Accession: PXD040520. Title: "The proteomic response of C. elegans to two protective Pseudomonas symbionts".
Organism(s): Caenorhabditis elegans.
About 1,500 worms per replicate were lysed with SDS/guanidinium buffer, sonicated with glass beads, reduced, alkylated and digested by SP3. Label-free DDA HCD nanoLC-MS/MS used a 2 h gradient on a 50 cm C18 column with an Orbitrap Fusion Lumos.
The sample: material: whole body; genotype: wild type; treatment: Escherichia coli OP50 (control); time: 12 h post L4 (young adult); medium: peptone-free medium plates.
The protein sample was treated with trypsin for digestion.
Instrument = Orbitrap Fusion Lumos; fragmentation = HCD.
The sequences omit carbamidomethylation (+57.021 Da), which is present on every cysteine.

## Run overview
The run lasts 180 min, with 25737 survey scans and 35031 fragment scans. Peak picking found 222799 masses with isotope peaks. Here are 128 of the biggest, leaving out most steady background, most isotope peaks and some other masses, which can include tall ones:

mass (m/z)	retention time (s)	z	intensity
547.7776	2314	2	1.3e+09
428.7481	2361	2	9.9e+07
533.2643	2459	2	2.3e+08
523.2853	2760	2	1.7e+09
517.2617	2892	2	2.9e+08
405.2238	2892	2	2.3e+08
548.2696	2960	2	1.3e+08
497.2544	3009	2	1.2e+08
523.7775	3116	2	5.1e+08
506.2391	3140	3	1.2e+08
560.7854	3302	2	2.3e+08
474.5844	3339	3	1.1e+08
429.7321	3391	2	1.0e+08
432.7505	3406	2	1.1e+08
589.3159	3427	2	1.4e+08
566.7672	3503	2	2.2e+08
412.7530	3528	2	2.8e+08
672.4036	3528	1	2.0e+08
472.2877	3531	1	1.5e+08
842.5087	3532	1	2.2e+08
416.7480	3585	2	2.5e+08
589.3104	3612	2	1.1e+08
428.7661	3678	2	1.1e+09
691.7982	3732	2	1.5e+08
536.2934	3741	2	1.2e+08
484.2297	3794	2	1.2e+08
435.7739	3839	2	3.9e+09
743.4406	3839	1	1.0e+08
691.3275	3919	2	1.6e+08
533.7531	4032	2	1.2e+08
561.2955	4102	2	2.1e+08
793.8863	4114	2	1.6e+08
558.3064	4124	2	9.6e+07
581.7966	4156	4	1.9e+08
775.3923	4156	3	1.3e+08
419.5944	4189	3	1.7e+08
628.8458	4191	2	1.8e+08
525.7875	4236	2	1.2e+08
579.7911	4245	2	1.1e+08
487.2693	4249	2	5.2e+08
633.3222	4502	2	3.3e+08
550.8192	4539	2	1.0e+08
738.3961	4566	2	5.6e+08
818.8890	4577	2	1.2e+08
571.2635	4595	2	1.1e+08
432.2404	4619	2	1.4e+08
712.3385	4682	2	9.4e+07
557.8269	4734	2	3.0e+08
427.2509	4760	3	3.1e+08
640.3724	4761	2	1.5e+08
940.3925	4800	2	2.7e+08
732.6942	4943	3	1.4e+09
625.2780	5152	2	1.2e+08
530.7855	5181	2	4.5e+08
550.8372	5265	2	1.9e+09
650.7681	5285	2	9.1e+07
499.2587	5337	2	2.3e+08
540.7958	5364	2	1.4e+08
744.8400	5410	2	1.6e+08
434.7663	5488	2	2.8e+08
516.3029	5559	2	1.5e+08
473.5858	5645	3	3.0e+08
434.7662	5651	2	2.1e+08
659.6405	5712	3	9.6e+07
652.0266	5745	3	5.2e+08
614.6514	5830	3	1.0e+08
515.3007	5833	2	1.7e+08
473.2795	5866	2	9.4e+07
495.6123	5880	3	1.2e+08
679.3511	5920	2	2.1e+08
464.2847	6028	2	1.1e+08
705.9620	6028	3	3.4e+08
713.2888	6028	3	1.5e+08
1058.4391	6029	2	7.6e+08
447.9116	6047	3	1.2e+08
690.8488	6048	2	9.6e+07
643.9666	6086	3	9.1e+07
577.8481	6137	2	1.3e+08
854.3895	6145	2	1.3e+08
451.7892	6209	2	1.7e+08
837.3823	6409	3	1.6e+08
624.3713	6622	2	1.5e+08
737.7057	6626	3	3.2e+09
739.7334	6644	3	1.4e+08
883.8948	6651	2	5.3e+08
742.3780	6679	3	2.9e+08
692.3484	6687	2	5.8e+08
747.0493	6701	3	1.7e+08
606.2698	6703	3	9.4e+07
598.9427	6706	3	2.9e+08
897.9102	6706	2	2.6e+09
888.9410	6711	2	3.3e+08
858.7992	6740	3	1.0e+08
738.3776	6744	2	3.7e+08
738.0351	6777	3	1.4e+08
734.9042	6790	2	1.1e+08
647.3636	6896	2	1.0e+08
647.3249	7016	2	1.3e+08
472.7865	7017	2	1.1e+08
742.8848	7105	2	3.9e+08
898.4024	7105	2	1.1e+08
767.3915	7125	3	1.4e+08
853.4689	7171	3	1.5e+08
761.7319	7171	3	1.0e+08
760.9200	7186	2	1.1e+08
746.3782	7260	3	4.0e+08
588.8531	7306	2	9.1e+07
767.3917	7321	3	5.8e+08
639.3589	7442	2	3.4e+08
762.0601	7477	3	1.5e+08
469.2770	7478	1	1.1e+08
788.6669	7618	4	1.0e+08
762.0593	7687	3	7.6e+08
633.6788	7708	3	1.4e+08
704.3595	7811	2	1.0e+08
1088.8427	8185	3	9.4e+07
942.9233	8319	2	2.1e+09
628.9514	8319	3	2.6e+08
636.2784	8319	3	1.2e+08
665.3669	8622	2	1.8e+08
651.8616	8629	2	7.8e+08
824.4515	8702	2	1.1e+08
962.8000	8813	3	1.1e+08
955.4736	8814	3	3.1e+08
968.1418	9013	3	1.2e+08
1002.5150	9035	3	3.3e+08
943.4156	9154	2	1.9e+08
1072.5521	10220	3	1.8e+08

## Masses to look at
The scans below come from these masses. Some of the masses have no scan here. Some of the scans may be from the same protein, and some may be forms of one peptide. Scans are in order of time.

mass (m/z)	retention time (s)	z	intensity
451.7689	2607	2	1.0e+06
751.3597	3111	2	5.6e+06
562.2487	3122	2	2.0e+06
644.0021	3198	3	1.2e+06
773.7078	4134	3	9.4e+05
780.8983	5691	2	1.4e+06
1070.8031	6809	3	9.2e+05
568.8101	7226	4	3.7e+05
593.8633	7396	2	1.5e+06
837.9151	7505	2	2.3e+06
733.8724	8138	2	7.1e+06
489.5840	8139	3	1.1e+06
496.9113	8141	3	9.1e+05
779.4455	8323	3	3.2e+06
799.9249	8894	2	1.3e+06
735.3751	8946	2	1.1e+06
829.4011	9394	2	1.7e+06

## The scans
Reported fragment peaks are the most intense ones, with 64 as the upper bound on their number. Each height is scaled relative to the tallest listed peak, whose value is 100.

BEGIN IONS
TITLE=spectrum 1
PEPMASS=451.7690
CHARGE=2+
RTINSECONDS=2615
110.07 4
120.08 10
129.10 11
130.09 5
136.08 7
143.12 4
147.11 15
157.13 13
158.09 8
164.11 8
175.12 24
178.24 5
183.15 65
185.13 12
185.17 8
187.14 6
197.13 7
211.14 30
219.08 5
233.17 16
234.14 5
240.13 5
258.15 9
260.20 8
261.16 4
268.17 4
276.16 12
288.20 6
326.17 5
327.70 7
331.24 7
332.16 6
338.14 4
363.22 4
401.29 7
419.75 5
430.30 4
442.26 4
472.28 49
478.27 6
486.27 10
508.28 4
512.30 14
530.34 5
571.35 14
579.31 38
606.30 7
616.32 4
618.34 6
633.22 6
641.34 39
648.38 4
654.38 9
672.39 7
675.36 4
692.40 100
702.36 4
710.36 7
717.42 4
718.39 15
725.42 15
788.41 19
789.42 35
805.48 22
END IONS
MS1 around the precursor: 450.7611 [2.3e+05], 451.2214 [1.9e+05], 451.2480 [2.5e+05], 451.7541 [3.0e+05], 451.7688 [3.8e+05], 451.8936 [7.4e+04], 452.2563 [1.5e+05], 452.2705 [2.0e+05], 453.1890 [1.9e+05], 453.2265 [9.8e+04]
Annotated peaks: 158.09 is y1-NH3 | 175.12 is y1 | 183.15 is a2 | 211.14 is b2 | 478.27 is y4 | 579.31 is y5 | 692.40 is y6 | 805.48 is y7
Best candidate: PIITTTTR (high, 98%)

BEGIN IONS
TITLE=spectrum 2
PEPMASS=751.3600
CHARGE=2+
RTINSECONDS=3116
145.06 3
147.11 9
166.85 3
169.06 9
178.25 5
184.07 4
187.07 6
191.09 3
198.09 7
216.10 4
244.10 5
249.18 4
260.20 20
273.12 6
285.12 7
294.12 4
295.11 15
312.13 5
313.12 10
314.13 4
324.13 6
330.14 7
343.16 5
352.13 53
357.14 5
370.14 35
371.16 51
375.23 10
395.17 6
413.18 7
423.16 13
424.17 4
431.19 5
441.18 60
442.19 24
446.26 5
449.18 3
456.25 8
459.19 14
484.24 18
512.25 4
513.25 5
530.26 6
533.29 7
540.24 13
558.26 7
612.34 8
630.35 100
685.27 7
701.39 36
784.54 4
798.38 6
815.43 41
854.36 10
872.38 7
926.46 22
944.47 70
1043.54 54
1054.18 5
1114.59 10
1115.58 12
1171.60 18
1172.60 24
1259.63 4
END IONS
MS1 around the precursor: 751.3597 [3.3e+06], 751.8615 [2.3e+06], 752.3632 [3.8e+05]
Annotated peaks: 145.06 is internal GS | 147.11 is y1 | 169.06 is b2-H2O | 187.07 is b2 | 216.10 is a3 | 244.10 is b3 | 260.20 is y2 | 273.12 is internal GSGA | 313.12 is b4-H2O | 343.16 is internal VEN | 370.14 is b5-H2O | 371.16 is internal PSAD | 375.23 is y3 | 431.19 is a6 | 441.18 is b6-H2O | 446.26 is y4 | 459.19 is b6 | 484.24 is internal PSADI | 530.26 is a7 | 533.29 is y5 | 540.24 is b7-H2O | 558.26 is b7 | 612.34 is y6-H2O | 630.35 is y6 | 701.39 is y7 | 815.43 is y8 | 854.36 is b10-H2O | 872.38 is b10 | 926.46 is y9-H2O | 944.47 is y9 | 1043.54 is y10 | 1114.59 is y11 | 1115.58 is y11 M+1 | 1171.60 is y12 | 1172.60 is y12 M+1
Best candidate: EGGSGAVENAPSADIK (high, 99%)

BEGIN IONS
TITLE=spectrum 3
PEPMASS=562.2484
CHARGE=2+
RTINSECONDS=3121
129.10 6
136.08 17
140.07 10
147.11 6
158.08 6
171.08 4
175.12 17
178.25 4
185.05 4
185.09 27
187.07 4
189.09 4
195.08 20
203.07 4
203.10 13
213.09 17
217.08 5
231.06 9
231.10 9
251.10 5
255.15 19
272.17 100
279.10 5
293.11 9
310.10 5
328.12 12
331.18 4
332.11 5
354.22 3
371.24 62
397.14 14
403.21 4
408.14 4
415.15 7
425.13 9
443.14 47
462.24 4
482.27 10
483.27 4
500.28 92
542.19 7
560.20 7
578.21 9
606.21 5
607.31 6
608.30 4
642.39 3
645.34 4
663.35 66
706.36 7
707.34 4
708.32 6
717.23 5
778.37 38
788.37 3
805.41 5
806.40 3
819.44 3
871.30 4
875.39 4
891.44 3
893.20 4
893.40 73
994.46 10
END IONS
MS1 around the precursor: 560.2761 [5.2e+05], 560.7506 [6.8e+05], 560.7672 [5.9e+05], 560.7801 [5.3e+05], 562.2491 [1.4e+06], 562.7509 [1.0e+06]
Annotated peaks: 136.08 is imm. Y | 175.12 is y1 | 189.09 is internal TD-CO | 203.07 is internal DD-CO | 203.10 is a2 | 213.09 is b2-H2O | 217.08 is internal TD | 231.06 is internal DD | 231.10 is b2 | 251.10 is internal DY-CO | 255.15 is y2-NH3 | 272.17 is y2 | 279.10 is internal DY | 293.11 is internal YE | 328.12 is b3-H2O | 332.11 is internal TDD | 371.24 is y3 | 408.14 is internal DYE | 443.14 is b4-H2O | 482.27 is y4-H2O | 500.28 is y4 | 606.21 is b5-H2O | 645.34 is y5-H2O | 663.35 is y5 | 778.37 is y6 | 875.39 is y7-H2O | 893.40 is y7 | 994.46 is y8
Best candidate: ETDDYEVPR (high, 99%)

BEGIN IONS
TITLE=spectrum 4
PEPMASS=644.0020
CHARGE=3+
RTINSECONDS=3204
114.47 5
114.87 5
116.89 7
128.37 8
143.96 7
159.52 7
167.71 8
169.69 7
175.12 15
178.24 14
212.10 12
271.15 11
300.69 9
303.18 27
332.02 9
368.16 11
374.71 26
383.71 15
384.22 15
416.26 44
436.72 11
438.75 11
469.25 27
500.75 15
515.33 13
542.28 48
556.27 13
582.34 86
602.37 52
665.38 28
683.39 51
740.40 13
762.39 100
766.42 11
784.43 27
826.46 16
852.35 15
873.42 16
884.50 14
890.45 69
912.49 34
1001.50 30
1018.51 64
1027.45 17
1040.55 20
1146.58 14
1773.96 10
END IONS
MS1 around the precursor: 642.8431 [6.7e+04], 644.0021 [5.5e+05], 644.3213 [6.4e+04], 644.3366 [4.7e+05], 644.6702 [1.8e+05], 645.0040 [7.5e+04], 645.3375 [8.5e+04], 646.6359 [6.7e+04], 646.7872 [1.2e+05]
Annotated peaks: 175.12 is y1 | 212.10 is internal NP | 271.15 is b2 | 303.18 is y2 | 383.71 is b7-H2O(2+) | 416.26 is y3 | 469.25 is b4 | 500.75 is y8-H2O(2+) | 515.33 is y4 | 582.34 is b5 | 602.37 is y5 | 665.38 is b6-H2O | 683.39 is b6 | 762.39 is y6 | 766.42 is b7-H2O | 784.43 is b7 | 873.42 is y7-NH3 | 884.50 is a8 | 890.45 is y7 | 912.49 is b8 | 1018.51 is y8 | 1040.55 is b9
Best candidate: RNPTITTQQQCSVLQR (high, 99%)

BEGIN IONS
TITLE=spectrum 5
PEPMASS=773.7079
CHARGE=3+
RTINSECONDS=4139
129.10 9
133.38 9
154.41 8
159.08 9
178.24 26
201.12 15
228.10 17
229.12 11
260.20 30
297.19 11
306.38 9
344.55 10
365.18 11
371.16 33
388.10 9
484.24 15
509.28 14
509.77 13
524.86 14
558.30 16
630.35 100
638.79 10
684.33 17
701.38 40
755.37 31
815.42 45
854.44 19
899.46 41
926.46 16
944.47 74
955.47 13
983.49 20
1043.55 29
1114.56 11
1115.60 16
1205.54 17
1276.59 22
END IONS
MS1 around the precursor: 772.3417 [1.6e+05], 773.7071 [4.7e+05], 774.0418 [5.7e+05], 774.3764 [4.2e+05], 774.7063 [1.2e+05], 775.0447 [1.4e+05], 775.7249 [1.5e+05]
Against scan 2, the neutral mass is about 817.40 Da heavier. Shared peaks include that scan's y2, y6, y7, y8, y9, y10 and y11. Moved by the same mass: that scan's b6 to 1276.59 (b14 here).
Annotated peaks: 129.10 is y1-H2O | 159.08 is b2 | 201.12 is internal VE-CO | 228.10 is b3-H2O | 229.12 is internal VE | 260.20 is y2 | 297.19 is internal PAK | 371.16 is internal PSAD | 484.24 is internal PSADI | 630.35 is y6 | 638.79 is b14(2+) | 701.38 is y7 | 815.42 is y8 | 899.46 is y19(2+) | 926.46 is y9-H2O | 944.47 is y9 | 955.47 is y20-NH3(2+) | 1043.55 is y10 | 1114.56 is y11 | 1205.54 is b13 | 1276.59 is b14
Best candidate: GTSFEPAKEGGSGAVENAPSADIK (fairly high, 90%)

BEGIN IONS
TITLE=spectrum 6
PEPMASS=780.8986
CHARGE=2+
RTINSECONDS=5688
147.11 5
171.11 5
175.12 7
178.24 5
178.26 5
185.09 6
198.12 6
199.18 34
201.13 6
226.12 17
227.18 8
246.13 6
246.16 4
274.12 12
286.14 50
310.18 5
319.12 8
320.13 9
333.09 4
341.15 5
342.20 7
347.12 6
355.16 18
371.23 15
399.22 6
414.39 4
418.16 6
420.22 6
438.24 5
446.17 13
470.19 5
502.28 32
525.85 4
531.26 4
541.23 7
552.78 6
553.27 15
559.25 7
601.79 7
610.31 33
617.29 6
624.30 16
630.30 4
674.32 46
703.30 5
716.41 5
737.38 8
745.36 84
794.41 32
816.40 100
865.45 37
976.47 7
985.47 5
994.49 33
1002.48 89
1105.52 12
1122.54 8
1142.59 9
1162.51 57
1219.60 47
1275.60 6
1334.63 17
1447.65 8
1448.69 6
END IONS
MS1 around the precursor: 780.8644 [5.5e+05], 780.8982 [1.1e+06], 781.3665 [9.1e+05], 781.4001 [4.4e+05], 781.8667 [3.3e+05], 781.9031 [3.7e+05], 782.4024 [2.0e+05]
Annotated peaks: 147.11 is y1 | 199.18 is a2 | 227.18 is b2 | 310.18 is y2 | 341.15 is internal DPQ | 342.20 is b3 | 355.16 is internal PQE | 420.22 is y3-H2O | 438.24 is y3 | 470.19 is internal DPQE | 552.78 is y10-H2O(2+) | 553.27 is y4 | 601.79 is y11-NH3(2+) | 610.31 is y11(2+) | 624.30 is y5 | 737.38 is y6 | 794.41 is y7 | 865.45 is y8 | 976.47 is y9-H2O | 994.49 is y9 | 1105.52 is y10-NH3 | 1122.54 is y10 | 1219.60 is y11 | 1334.63 is y12
Best candidate: LIDPQEAGLADQYK (high, 99%)

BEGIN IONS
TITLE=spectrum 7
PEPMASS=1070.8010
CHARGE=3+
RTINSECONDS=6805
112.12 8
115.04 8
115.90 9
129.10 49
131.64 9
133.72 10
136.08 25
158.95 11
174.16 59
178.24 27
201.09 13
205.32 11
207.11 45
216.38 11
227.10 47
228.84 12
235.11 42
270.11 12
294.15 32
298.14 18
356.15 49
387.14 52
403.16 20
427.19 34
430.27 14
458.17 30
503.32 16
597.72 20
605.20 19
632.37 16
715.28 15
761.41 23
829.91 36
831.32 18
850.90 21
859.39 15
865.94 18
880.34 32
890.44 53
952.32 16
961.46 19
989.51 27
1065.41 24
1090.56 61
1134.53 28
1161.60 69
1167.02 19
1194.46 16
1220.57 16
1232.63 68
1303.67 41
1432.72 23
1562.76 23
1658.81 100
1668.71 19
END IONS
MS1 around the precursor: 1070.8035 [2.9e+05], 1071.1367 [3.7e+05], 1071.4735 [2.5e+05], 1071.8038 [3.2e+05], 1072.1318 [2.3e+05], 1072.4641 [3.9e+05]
Annotated peaks: 129.10 is y1-H2O | 136.08 is imm. Y | 201.09 is internal AE | 207.11 is a2 | 227.10 is internal PE | 235.11 is b2 | 298.14 is internal EAP | 356.15 is internal PEE | 503.32 is y4 | 632.37 is y5 | 761.41 is y6 | 829.91 is y15(2+) | 890.44 is y7 | 952.32 is b9 | 989.51 is y8 | 1065.41 is b10 | 1090.56 is y9 | 1161.60 is y10 | 1194.46 is b11 | 1232.63 is y11 | 1303.67 is y12 | 1432.72 is y13 | 1658.81 is y15
Best candidate: YAEDGGDDELEASEAPEEAAATVEEEEVKK (high, 99%)

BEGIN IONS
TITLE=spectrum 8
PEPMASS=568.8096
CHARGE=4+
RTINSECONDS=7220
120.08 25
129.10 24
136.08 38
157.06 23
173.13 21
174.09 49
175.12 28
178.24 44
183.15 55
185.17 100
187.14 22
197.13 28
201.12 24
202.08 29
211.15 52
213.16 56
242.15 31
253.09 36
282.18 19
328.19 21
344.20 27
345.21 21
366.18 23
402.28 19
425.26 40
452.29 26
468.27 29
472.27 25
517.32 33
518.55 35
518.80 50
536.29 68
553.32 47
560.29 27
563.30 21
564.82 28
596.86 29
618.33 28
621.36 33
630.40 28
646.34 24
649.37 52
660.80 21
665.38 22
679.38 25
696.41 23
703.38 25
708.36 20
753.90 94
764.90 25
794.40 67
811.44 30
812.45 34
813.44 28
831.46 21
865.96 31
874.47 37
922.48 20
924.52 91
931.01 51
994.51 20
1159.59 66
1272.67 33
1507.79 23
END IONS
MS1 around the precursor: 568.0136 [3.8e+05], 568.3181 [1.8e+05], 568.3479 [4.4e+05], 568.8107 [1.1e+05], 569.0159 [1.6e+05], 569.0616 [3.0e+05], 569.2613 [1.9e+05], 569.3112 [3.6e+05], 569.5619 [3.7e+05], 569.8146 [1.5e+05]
Annotated peaks: 136.08 is imm. Y | 174.09 is a2 | 175.12 is y1 | 202.08 is b2 | 425.26 is y3 | 452.29 is internal PLLQ | 472.27 is y7(2+) | 518.55 is y17(4+) | 518.80 is y17(4+) M+1 | 553.32 is y4 | 753.90 is y12(2+) | 865.96 is y14-NH3(2+) | 874.47 is y14(2+) | 931.01 is y15(2+) | 1159.59 is y9 | 1272.67 is y10
Best candidate: NSPLLQLPHITDYNLQHLR (high, 99%)

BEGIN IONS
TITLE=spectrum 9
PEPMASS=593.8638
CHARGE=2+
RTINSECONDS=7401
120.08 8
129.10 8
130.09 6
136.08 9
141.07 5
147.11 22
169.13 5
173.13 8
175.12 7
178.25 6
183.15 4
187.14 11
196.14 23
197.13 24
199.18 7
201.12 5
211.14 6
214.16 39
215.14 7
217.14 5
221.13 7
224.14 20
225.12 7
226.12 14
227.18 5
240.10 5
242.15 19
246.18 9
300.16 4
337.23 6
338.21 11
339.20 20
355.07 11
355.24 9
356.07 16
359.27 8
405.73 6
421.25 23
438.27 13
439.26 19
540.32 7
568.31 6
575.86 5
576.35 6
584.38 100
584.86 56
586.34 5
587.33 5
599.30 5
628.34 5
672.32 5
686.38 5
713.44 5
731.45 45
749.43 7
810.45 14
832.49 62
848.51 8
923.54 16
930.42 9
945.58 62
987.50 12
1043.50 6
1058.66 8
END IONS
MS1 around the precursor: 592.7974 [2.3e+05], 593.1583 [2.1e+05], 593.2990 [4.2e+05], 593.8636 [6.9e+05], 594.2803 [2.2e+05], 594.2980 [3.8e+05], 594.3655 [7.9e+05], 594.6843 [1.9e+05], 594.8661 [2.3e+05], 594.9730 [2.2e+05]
Annotated peaks: 120.08 is imm. F | 129.10 is y1-H2O | 130.09 is y1-NH3 | 147.11 is y1 | 187.14 is internal LT-CO | 197.13 is internal LT-H2O | 199.18 is internal LL-CO | 214.16 is a2 | 215.14 is internal LT | 224.14 is b2-H2O | 225.12 is b2-NH3 | 226.12 is internal PQ | 227.18 is internal LL | 242.15 is b2 | 246.18 is y2 | 337.23 is b3-H2O | 338.21 is b3-NH3 | 339.20 is internal PQL | 355.24 is b3 | 359.27 is y3 | 438.27 is b4-H2O | 439.26 is b4-NH3 | 584.38 is y5 | 584.86 is parent-H2O(2+) | 731.45 is y6 | 810.45 is b7-H2O | 832.49 is y7 | 923.54 is b8-H2O | 945.58 is y8 | 1058.66 is y9
Best candidate: QLLTFPQLVK (high, 99%)

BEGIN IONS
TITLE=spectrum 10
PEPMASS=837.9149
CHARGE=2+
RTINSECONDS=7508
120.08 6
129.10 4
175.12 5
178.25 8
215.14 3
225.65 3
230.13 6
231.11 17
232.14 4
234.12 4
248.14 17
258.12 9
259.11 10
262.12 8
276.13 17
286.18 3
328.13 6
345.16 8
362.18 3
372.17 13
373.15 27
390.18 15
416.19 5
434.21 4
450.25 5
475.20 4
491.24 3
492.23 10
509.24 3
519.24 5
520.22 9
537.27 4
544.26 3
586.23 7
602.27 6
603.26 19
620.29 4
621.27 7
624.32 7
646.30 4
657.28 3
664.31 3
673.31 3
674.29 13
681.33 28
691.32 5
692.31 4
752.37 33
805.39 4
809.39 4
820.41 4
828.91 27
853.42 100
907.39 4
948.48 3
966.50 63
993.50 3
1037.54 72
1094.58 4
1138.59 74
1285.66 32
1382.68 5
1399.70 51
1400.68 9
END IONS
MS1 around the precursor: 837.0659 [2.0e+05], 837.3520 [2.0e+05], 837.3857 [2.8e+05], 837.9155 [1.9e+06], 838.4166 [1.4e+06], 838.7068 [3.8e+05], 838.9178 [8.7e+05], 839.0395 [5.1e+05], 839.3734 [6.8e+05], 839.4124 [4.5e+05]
Annotated peaks: 120.08 is imm. F | 175.12 is y1 | 215.14 is internal IT | 232.14 is y2 | 234.12 is internal FN-CO | 248.14 is a2 | 258.12 is b2-H2O | 259.11 is b2-NH3 | 262.12 is internal FN | 276.13 is b2 | 286.18 is internal TAI | 362.18 is a3 | 372.17 is b3-H2O | 373.15 is b3-NH3 | 390.18 is b3 | 434.21 is internal NFTA | 450.25 is y4 | 519.24 is b4-H2O | 520.22 is b4-NH3 | 620.29 is b5-H2O | 621.27 is b5-NH3 | 624.32 is y6 | 664.31 is y7-NH3 | 681.33 is y7 | 691.32 is b6-H2O | 692.31 is b6-NH3 | 752.37 is y8 | 805.39 is b7-NH3 | 828.91 is parent-H2O(2+) | 853.42 is y9 | 966.50 is y10 | 1037.54 is y11 | 1138.59 is y12 | 1285.66 is y13 | 1399.70 is y14
Best candidate: QFNFTAITAGSSAFGR (high, 99%)

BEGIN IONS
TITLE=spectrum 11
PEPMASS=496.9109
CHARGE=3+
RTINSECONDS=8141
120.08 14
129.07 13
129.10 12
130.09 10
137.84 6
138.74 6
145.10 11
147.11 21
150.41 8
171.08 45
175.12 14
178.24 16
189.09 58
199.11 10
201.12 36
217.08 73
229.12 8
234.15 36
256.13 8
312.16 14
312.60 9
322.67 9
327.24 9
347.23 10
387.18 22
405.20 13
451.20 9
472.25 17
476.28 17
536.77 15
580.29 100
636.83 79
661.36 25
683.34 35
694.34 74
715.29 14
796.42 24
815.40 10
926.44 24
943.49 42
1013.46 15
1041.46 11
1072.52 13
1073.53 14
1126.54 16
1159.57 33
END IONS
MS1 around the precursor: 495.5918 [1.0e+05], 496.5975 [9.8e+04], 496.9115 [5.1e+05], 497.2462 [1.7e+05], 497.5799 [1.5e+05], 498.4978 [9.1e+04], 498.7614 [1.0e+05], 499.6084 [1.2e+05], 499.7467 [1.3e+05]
Annotated peaks: no assignments
Best candidate: unknown

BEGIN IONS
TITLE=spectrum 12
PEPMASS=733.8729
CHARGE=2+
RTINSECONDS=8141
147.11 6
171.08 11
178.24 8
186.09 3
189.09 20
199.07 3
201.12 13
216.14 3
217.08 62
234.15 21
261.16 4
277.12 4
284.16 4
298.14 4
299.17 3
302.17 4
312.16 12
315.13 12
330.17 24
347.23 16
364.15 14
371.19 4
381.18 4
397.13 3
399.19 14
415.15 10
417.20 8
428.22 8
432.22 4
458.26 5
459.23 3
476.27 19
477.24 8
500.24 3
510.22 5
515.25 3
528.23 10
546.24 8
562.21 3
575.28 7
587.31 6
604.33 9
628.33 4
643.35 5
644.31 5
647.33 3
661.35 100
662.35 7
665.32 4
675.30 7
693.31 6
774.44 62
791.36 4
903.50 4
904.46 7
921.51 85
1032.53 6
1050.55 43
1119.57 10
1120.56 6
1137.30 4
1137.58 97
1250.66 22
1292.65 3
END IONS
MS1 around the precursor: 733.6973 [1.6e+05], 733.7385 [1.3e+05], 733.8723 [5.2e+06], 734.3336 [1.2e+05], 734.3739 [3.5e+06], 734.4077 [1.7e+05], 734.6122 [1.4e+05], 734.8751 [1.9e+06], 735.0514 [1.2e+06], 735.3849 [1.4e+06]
Annotated peaks: 147.11 is y1 | 186.09 is internal GQ | 189.09 is a2 | 199.07 is b2-H2O | 201.12 is internal LS | 216.14 is y2-H2O | 217.08 is b2 | 234.15 is y2 | 261.16 is internal FL | 277.12 is internal EF | 299.17 is internal LGQ | 302.17 is a3 | 312.16 is b3-H2O | 315.13 is internal GQE | 330.17 is b3 | 347.23 is y3 | 364.15 is internal SEF | 371.19 is internal QEL | 399.19 is b4-H2O | 417.20 is b4 | 428.22 is internal LGQE | 458.26 is y4-H2O | 476.27 is y4 | 477.24 is internal LSEF | 528.23 is b5-H2O | 546.24 is b5 | 587.31 is y5-NH3 | 604.33 is y5 | 643.35 is y6-H2O | 661.35 is y6 | 675.30 is b6-H2O | 693.31 is b6 | 774.44 is y7 | 903.50 is y8-H2O | 921.51 is y8 | 1032.53 is y9-H2O | 1050.55 is y9 | 1119.57 is y10-H2O | 1120.56 is y10-NH3 | 1137.58 is y10 | 1250.66 is y11
Best candidate: TDLSEFLGQELSK (high, 99%)

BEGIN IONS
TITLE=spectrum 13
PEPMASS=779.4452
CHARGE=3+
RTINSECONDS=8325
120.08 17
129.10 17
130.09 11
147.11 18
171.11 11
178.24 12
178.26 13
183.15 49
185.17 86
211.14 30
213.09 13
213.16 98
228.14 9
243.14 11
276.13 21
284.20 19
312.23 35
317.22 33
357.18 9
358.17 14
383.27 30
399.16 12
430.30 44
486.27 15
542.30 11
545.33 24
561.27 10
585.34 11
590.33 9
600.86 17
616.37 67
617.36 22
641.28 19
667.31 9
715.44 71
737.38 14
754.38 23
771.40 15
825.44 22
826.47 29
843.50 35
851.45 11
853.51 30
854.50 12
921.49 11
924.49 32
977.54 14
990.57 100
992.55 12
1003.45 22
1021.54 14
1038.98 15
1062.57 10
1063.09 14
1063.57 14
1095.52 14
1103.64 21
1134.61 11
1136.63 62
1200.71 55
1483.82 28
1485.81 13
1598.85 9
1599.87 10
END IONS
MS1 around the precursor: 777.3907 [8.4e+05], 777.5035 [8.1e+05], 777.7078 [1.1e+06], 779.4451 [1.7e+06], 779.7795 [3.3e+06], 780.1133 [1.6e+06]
Annotated peaks: 120.08 is imm. F | 129.10 is y1-H2O | 130.09 is y1-NH3 | 147.11 is y1 | 171.11 is internal VA | 183.15 is internal PI-CO | 185.17 is a2 | 211.14 is internal PI | 213.09 is internal DP | 213.16 is b2 | 228.14 is internal IN | 276.13 is internal FQ | 284.20 is internal IVA | 312.23 is b3 | 317.22 is y3 | 357.18 is internal ADIG | 358.17 is internal NKD | 383.27 is b4 | 399.16 is internal DPDA | 430.30 is y4 | 486.27 is internal PIFQ | 545.33 is y5 | 585.34 is internal PIFQV | 600.86 is y11(2+) | 616.37 is y6 | 715.44 is y7 | 826.47 is y8-NH3 | 843.50 is y8 | 853.51 is b8 | 977.54 is y18(2+) | 990.57 is y9 | 1103.64 is y10 | 1136.63 is b11 | 1200.71 is y11 | 1483.82 is y14 | 1598.85 is y15
Best candidate: VIVAINKDPDAPIFQVADIGLK (high, 99%)

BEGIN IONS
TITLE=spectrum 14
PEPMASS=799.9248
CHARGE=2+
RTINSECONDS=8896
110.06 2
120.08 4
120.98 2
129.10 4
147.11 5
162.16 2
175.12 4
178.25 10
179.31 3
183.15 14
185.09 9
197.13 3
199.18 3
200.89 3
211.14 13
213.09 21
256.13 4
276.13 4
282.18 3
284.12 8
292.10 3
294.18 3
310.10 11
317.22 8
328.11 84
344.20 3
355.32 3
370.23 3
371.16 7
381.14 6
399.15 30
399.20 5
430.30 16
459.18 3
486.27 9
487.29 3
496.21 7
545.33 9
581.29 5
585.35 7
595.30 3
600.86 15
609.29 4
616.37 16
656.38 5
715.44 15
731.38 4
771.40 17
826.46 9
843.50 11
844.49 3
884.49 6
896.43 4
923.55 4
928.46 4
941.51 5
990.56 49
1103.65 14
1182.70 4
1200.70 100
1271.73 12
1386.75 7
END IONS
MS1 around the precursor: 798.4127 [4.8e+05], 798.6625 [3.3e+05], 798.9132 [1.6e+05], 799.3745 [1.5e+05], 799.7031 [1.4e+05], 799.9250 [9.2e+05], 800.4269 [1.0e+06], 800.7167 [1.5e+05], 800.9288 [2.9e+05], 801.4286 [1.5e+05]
Relative to scan 13, the neutral mass is about 737.48 Da lighter. Recurring here: scan 13's y5, y6, y7, y8, y9, y10, y11 and y11(2+). Moved by the same mass: scan 13's b11 to 399.15 (b4 here).
Annotated peaks: 120.08 is imm. F | 129.10 is y1-H2O | 147.11 is y1 | 183.15 is internal PI-CO | 185.09 is a2 | 211.14 is internal PI | 213.09 is b2 | 276.13 is internal FQ | 282.18 is internal API | 284.12 is internal PDA | 310.10 is b3-H2O | 317.22 is y3 | 328.11 is b3 | 371.16 is a4 | 381.14 is b4-H2O | 399.15 is b4 | 430.30 is y4 | 486.27 is internal PIFQ | 496.21 is b5 | 545.33 is y5 | 581.29 is a6 | 600.86 is y11(2+) | 609.29 is b6 | 616.37 is y6 | 656.38 is internal PIFQVA | 715.44 is y7 | 826.46 is y8-NH3 | 843.50 is y8 | 990.56 is y9 | 1103.65 is y10 | 1200.70 is y11 | 1271.73 is y12
Best candidate: DPDAPIFQVADIGLK (high, 99%)

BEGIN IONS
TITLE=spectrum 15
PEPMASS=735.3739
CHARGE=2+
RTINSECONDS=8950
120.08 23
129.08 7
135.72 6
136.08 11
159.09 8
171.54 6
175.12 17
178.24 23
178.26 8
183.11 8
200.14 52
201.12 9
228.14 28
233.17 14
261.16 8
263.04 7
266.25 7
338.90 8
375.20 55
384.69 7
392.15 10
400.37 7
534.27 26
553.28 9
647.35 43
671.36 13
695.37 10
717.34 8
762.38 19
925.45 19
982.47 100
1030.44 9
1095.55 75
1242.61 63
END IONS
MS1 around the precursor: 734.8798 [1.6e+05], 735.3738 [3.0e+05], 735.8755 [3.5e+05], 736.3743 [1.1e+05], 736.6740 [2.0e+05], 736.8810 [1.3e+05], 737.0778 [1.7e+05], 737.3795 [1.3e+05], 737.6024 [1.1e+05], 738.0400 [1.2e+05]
Annotated peaks: 120.08 is imm. F | 136.08 is imm. Y | 175.12 is y1 | 200.14 is a2 | 228.14 is b2 | 233.17 is internal LF-CO | 261.16 is internal LF | 375.20 is b3 | 534.27 is y4 | 647.35 is y5 | 762.38 is y6 | 925.45 is y7 | 982.47 is y8 | 1095.55 is y9 | 1242.61 is y10
Best candidate: NLFLGYDLPFDR (high, 99%)

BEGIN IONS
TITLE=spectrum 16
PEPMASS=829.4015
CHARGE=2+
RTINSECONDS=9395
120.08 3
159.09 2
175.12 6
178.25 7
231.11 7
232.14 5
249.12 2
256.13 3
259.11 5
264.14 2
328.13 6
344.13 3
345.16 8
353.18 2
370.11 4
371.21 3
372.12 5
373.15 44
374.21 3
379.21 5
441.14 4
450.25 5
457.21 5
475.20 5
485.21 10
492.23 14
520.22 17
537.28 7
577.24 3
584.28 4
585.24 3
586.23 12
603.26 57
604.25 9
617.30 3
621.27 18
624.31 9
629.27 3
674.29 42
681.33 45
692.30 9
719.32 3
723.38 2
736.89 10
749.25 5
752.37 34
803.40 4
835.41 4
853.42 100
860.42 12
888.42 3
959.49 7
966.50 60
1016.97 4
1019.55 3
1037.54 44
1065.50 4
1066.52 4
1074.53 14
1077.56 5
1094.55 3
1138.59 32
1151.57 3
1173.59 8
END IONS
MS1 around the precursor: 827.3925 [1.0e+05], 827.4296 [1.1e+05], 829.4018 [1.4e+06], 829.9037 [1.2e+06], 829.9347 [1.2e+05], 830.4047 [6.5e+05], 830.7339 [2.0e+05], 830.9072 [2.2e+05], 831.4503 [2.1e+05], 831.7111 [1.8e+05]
Against scan 10, the neutral mass is about 17.03 Da lighter. Shared peaks include scan 10's y4, y6, y7, y8, y9, y10, y11 and y12. Shifted by that mass: that scan's b2 to 259.11, b3 to 373.15.
Annotated peaks: 120.08 is imm. F | 175.12 is y1 | 231.11 is a2 | 232.14 is y2 | 249.12 is internal FT | 259.11 is b2 | 345.16 is a3 | 373.15 is b3 | 379.21 is y3 | 450.25 is y4 | 492.23 is a4 | 520.22 is b4 | 537.28 is y5 | 603.26 is b5-H2O | 621.27 is b5 | 624.31 is y6 | 674.29 is b6-H2O | 681.33 is y7 | 692.30 is b6 | 752.37 is y8 | 835.41 is y9-H2O | 853.42 is y9 | 966.50 is y10 | 1037.54 is y11 | 1138.59 is y12
Best candidate: [-17.0265]-QFNFTAITAGSSAFGR (high, 99%)

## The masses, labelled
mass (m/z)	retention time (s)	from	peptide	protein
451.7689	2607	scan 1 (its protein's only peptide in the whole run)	PIITTTTR	MARVEL domain-containing protein (H2KZR1) (rests on one peptide)
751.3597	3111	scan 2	EGGSGAVENAPSADIK	F27D4.1
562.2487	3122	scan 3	ETDDYEVPR	dnj-29
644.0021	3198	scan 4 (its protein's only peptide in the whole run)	RNPTITTQQQCSVLQR	C14A4.9 (rests on one peptide)
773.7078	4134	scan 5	GTSFEPAKEGGSGAVENAPSADIK	F27D4.1
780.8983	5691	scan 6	LIDPQEAGLADQYK	dnj-29
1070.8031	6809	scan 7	YAEDGGDDELEASEAPEEAAATVEEEEVKK	dnj-29
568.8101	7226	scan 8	NSPLLQLPHITDYNLQHLR	dnj-29
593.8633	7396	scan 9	QLLTFPQLVK	dnj-29
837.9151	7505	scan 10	QFNFTAITAGSSAFGR	F27D4.1
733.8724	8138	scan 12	TDLSEFLGQELSK	F27D4.1
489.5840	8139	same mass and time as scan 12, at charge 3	TDLSEFLGQELSK	F27D4.1
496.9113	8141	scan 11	no label	-
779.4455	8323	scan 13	VIVAINKDPDAPIFQVADIGLK	F27D4.1
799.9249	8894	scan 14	DPDAPIFQVADIGLK	F27D4.1
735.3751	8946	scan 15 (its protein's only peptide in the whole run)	NLFLGYDLPFDR	cchl-1 (rests on one peptide)
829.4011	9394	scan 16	[-17.0265]-QFNFTAITAGSSAFGR	F27D4.1

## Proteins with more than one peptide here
- Scans 2, 5, 10, 12, 13, 14 and 16: 6 peptides of Probable electron transfer flavoprotein subunit alpha, mitochondrial (F27D4.1, Q93615). These scans cover residues 103-118, 171-207 and 296-317 of its 332 residues.
- Scans 3, 6, 7, 8 and 9: 5 peptides of J domain-containing protein (dnj-29, Q9U1V9). These scans cover residues 271-279, 381-399, 476-489, 491-520 and 660-669 of its 752 residues.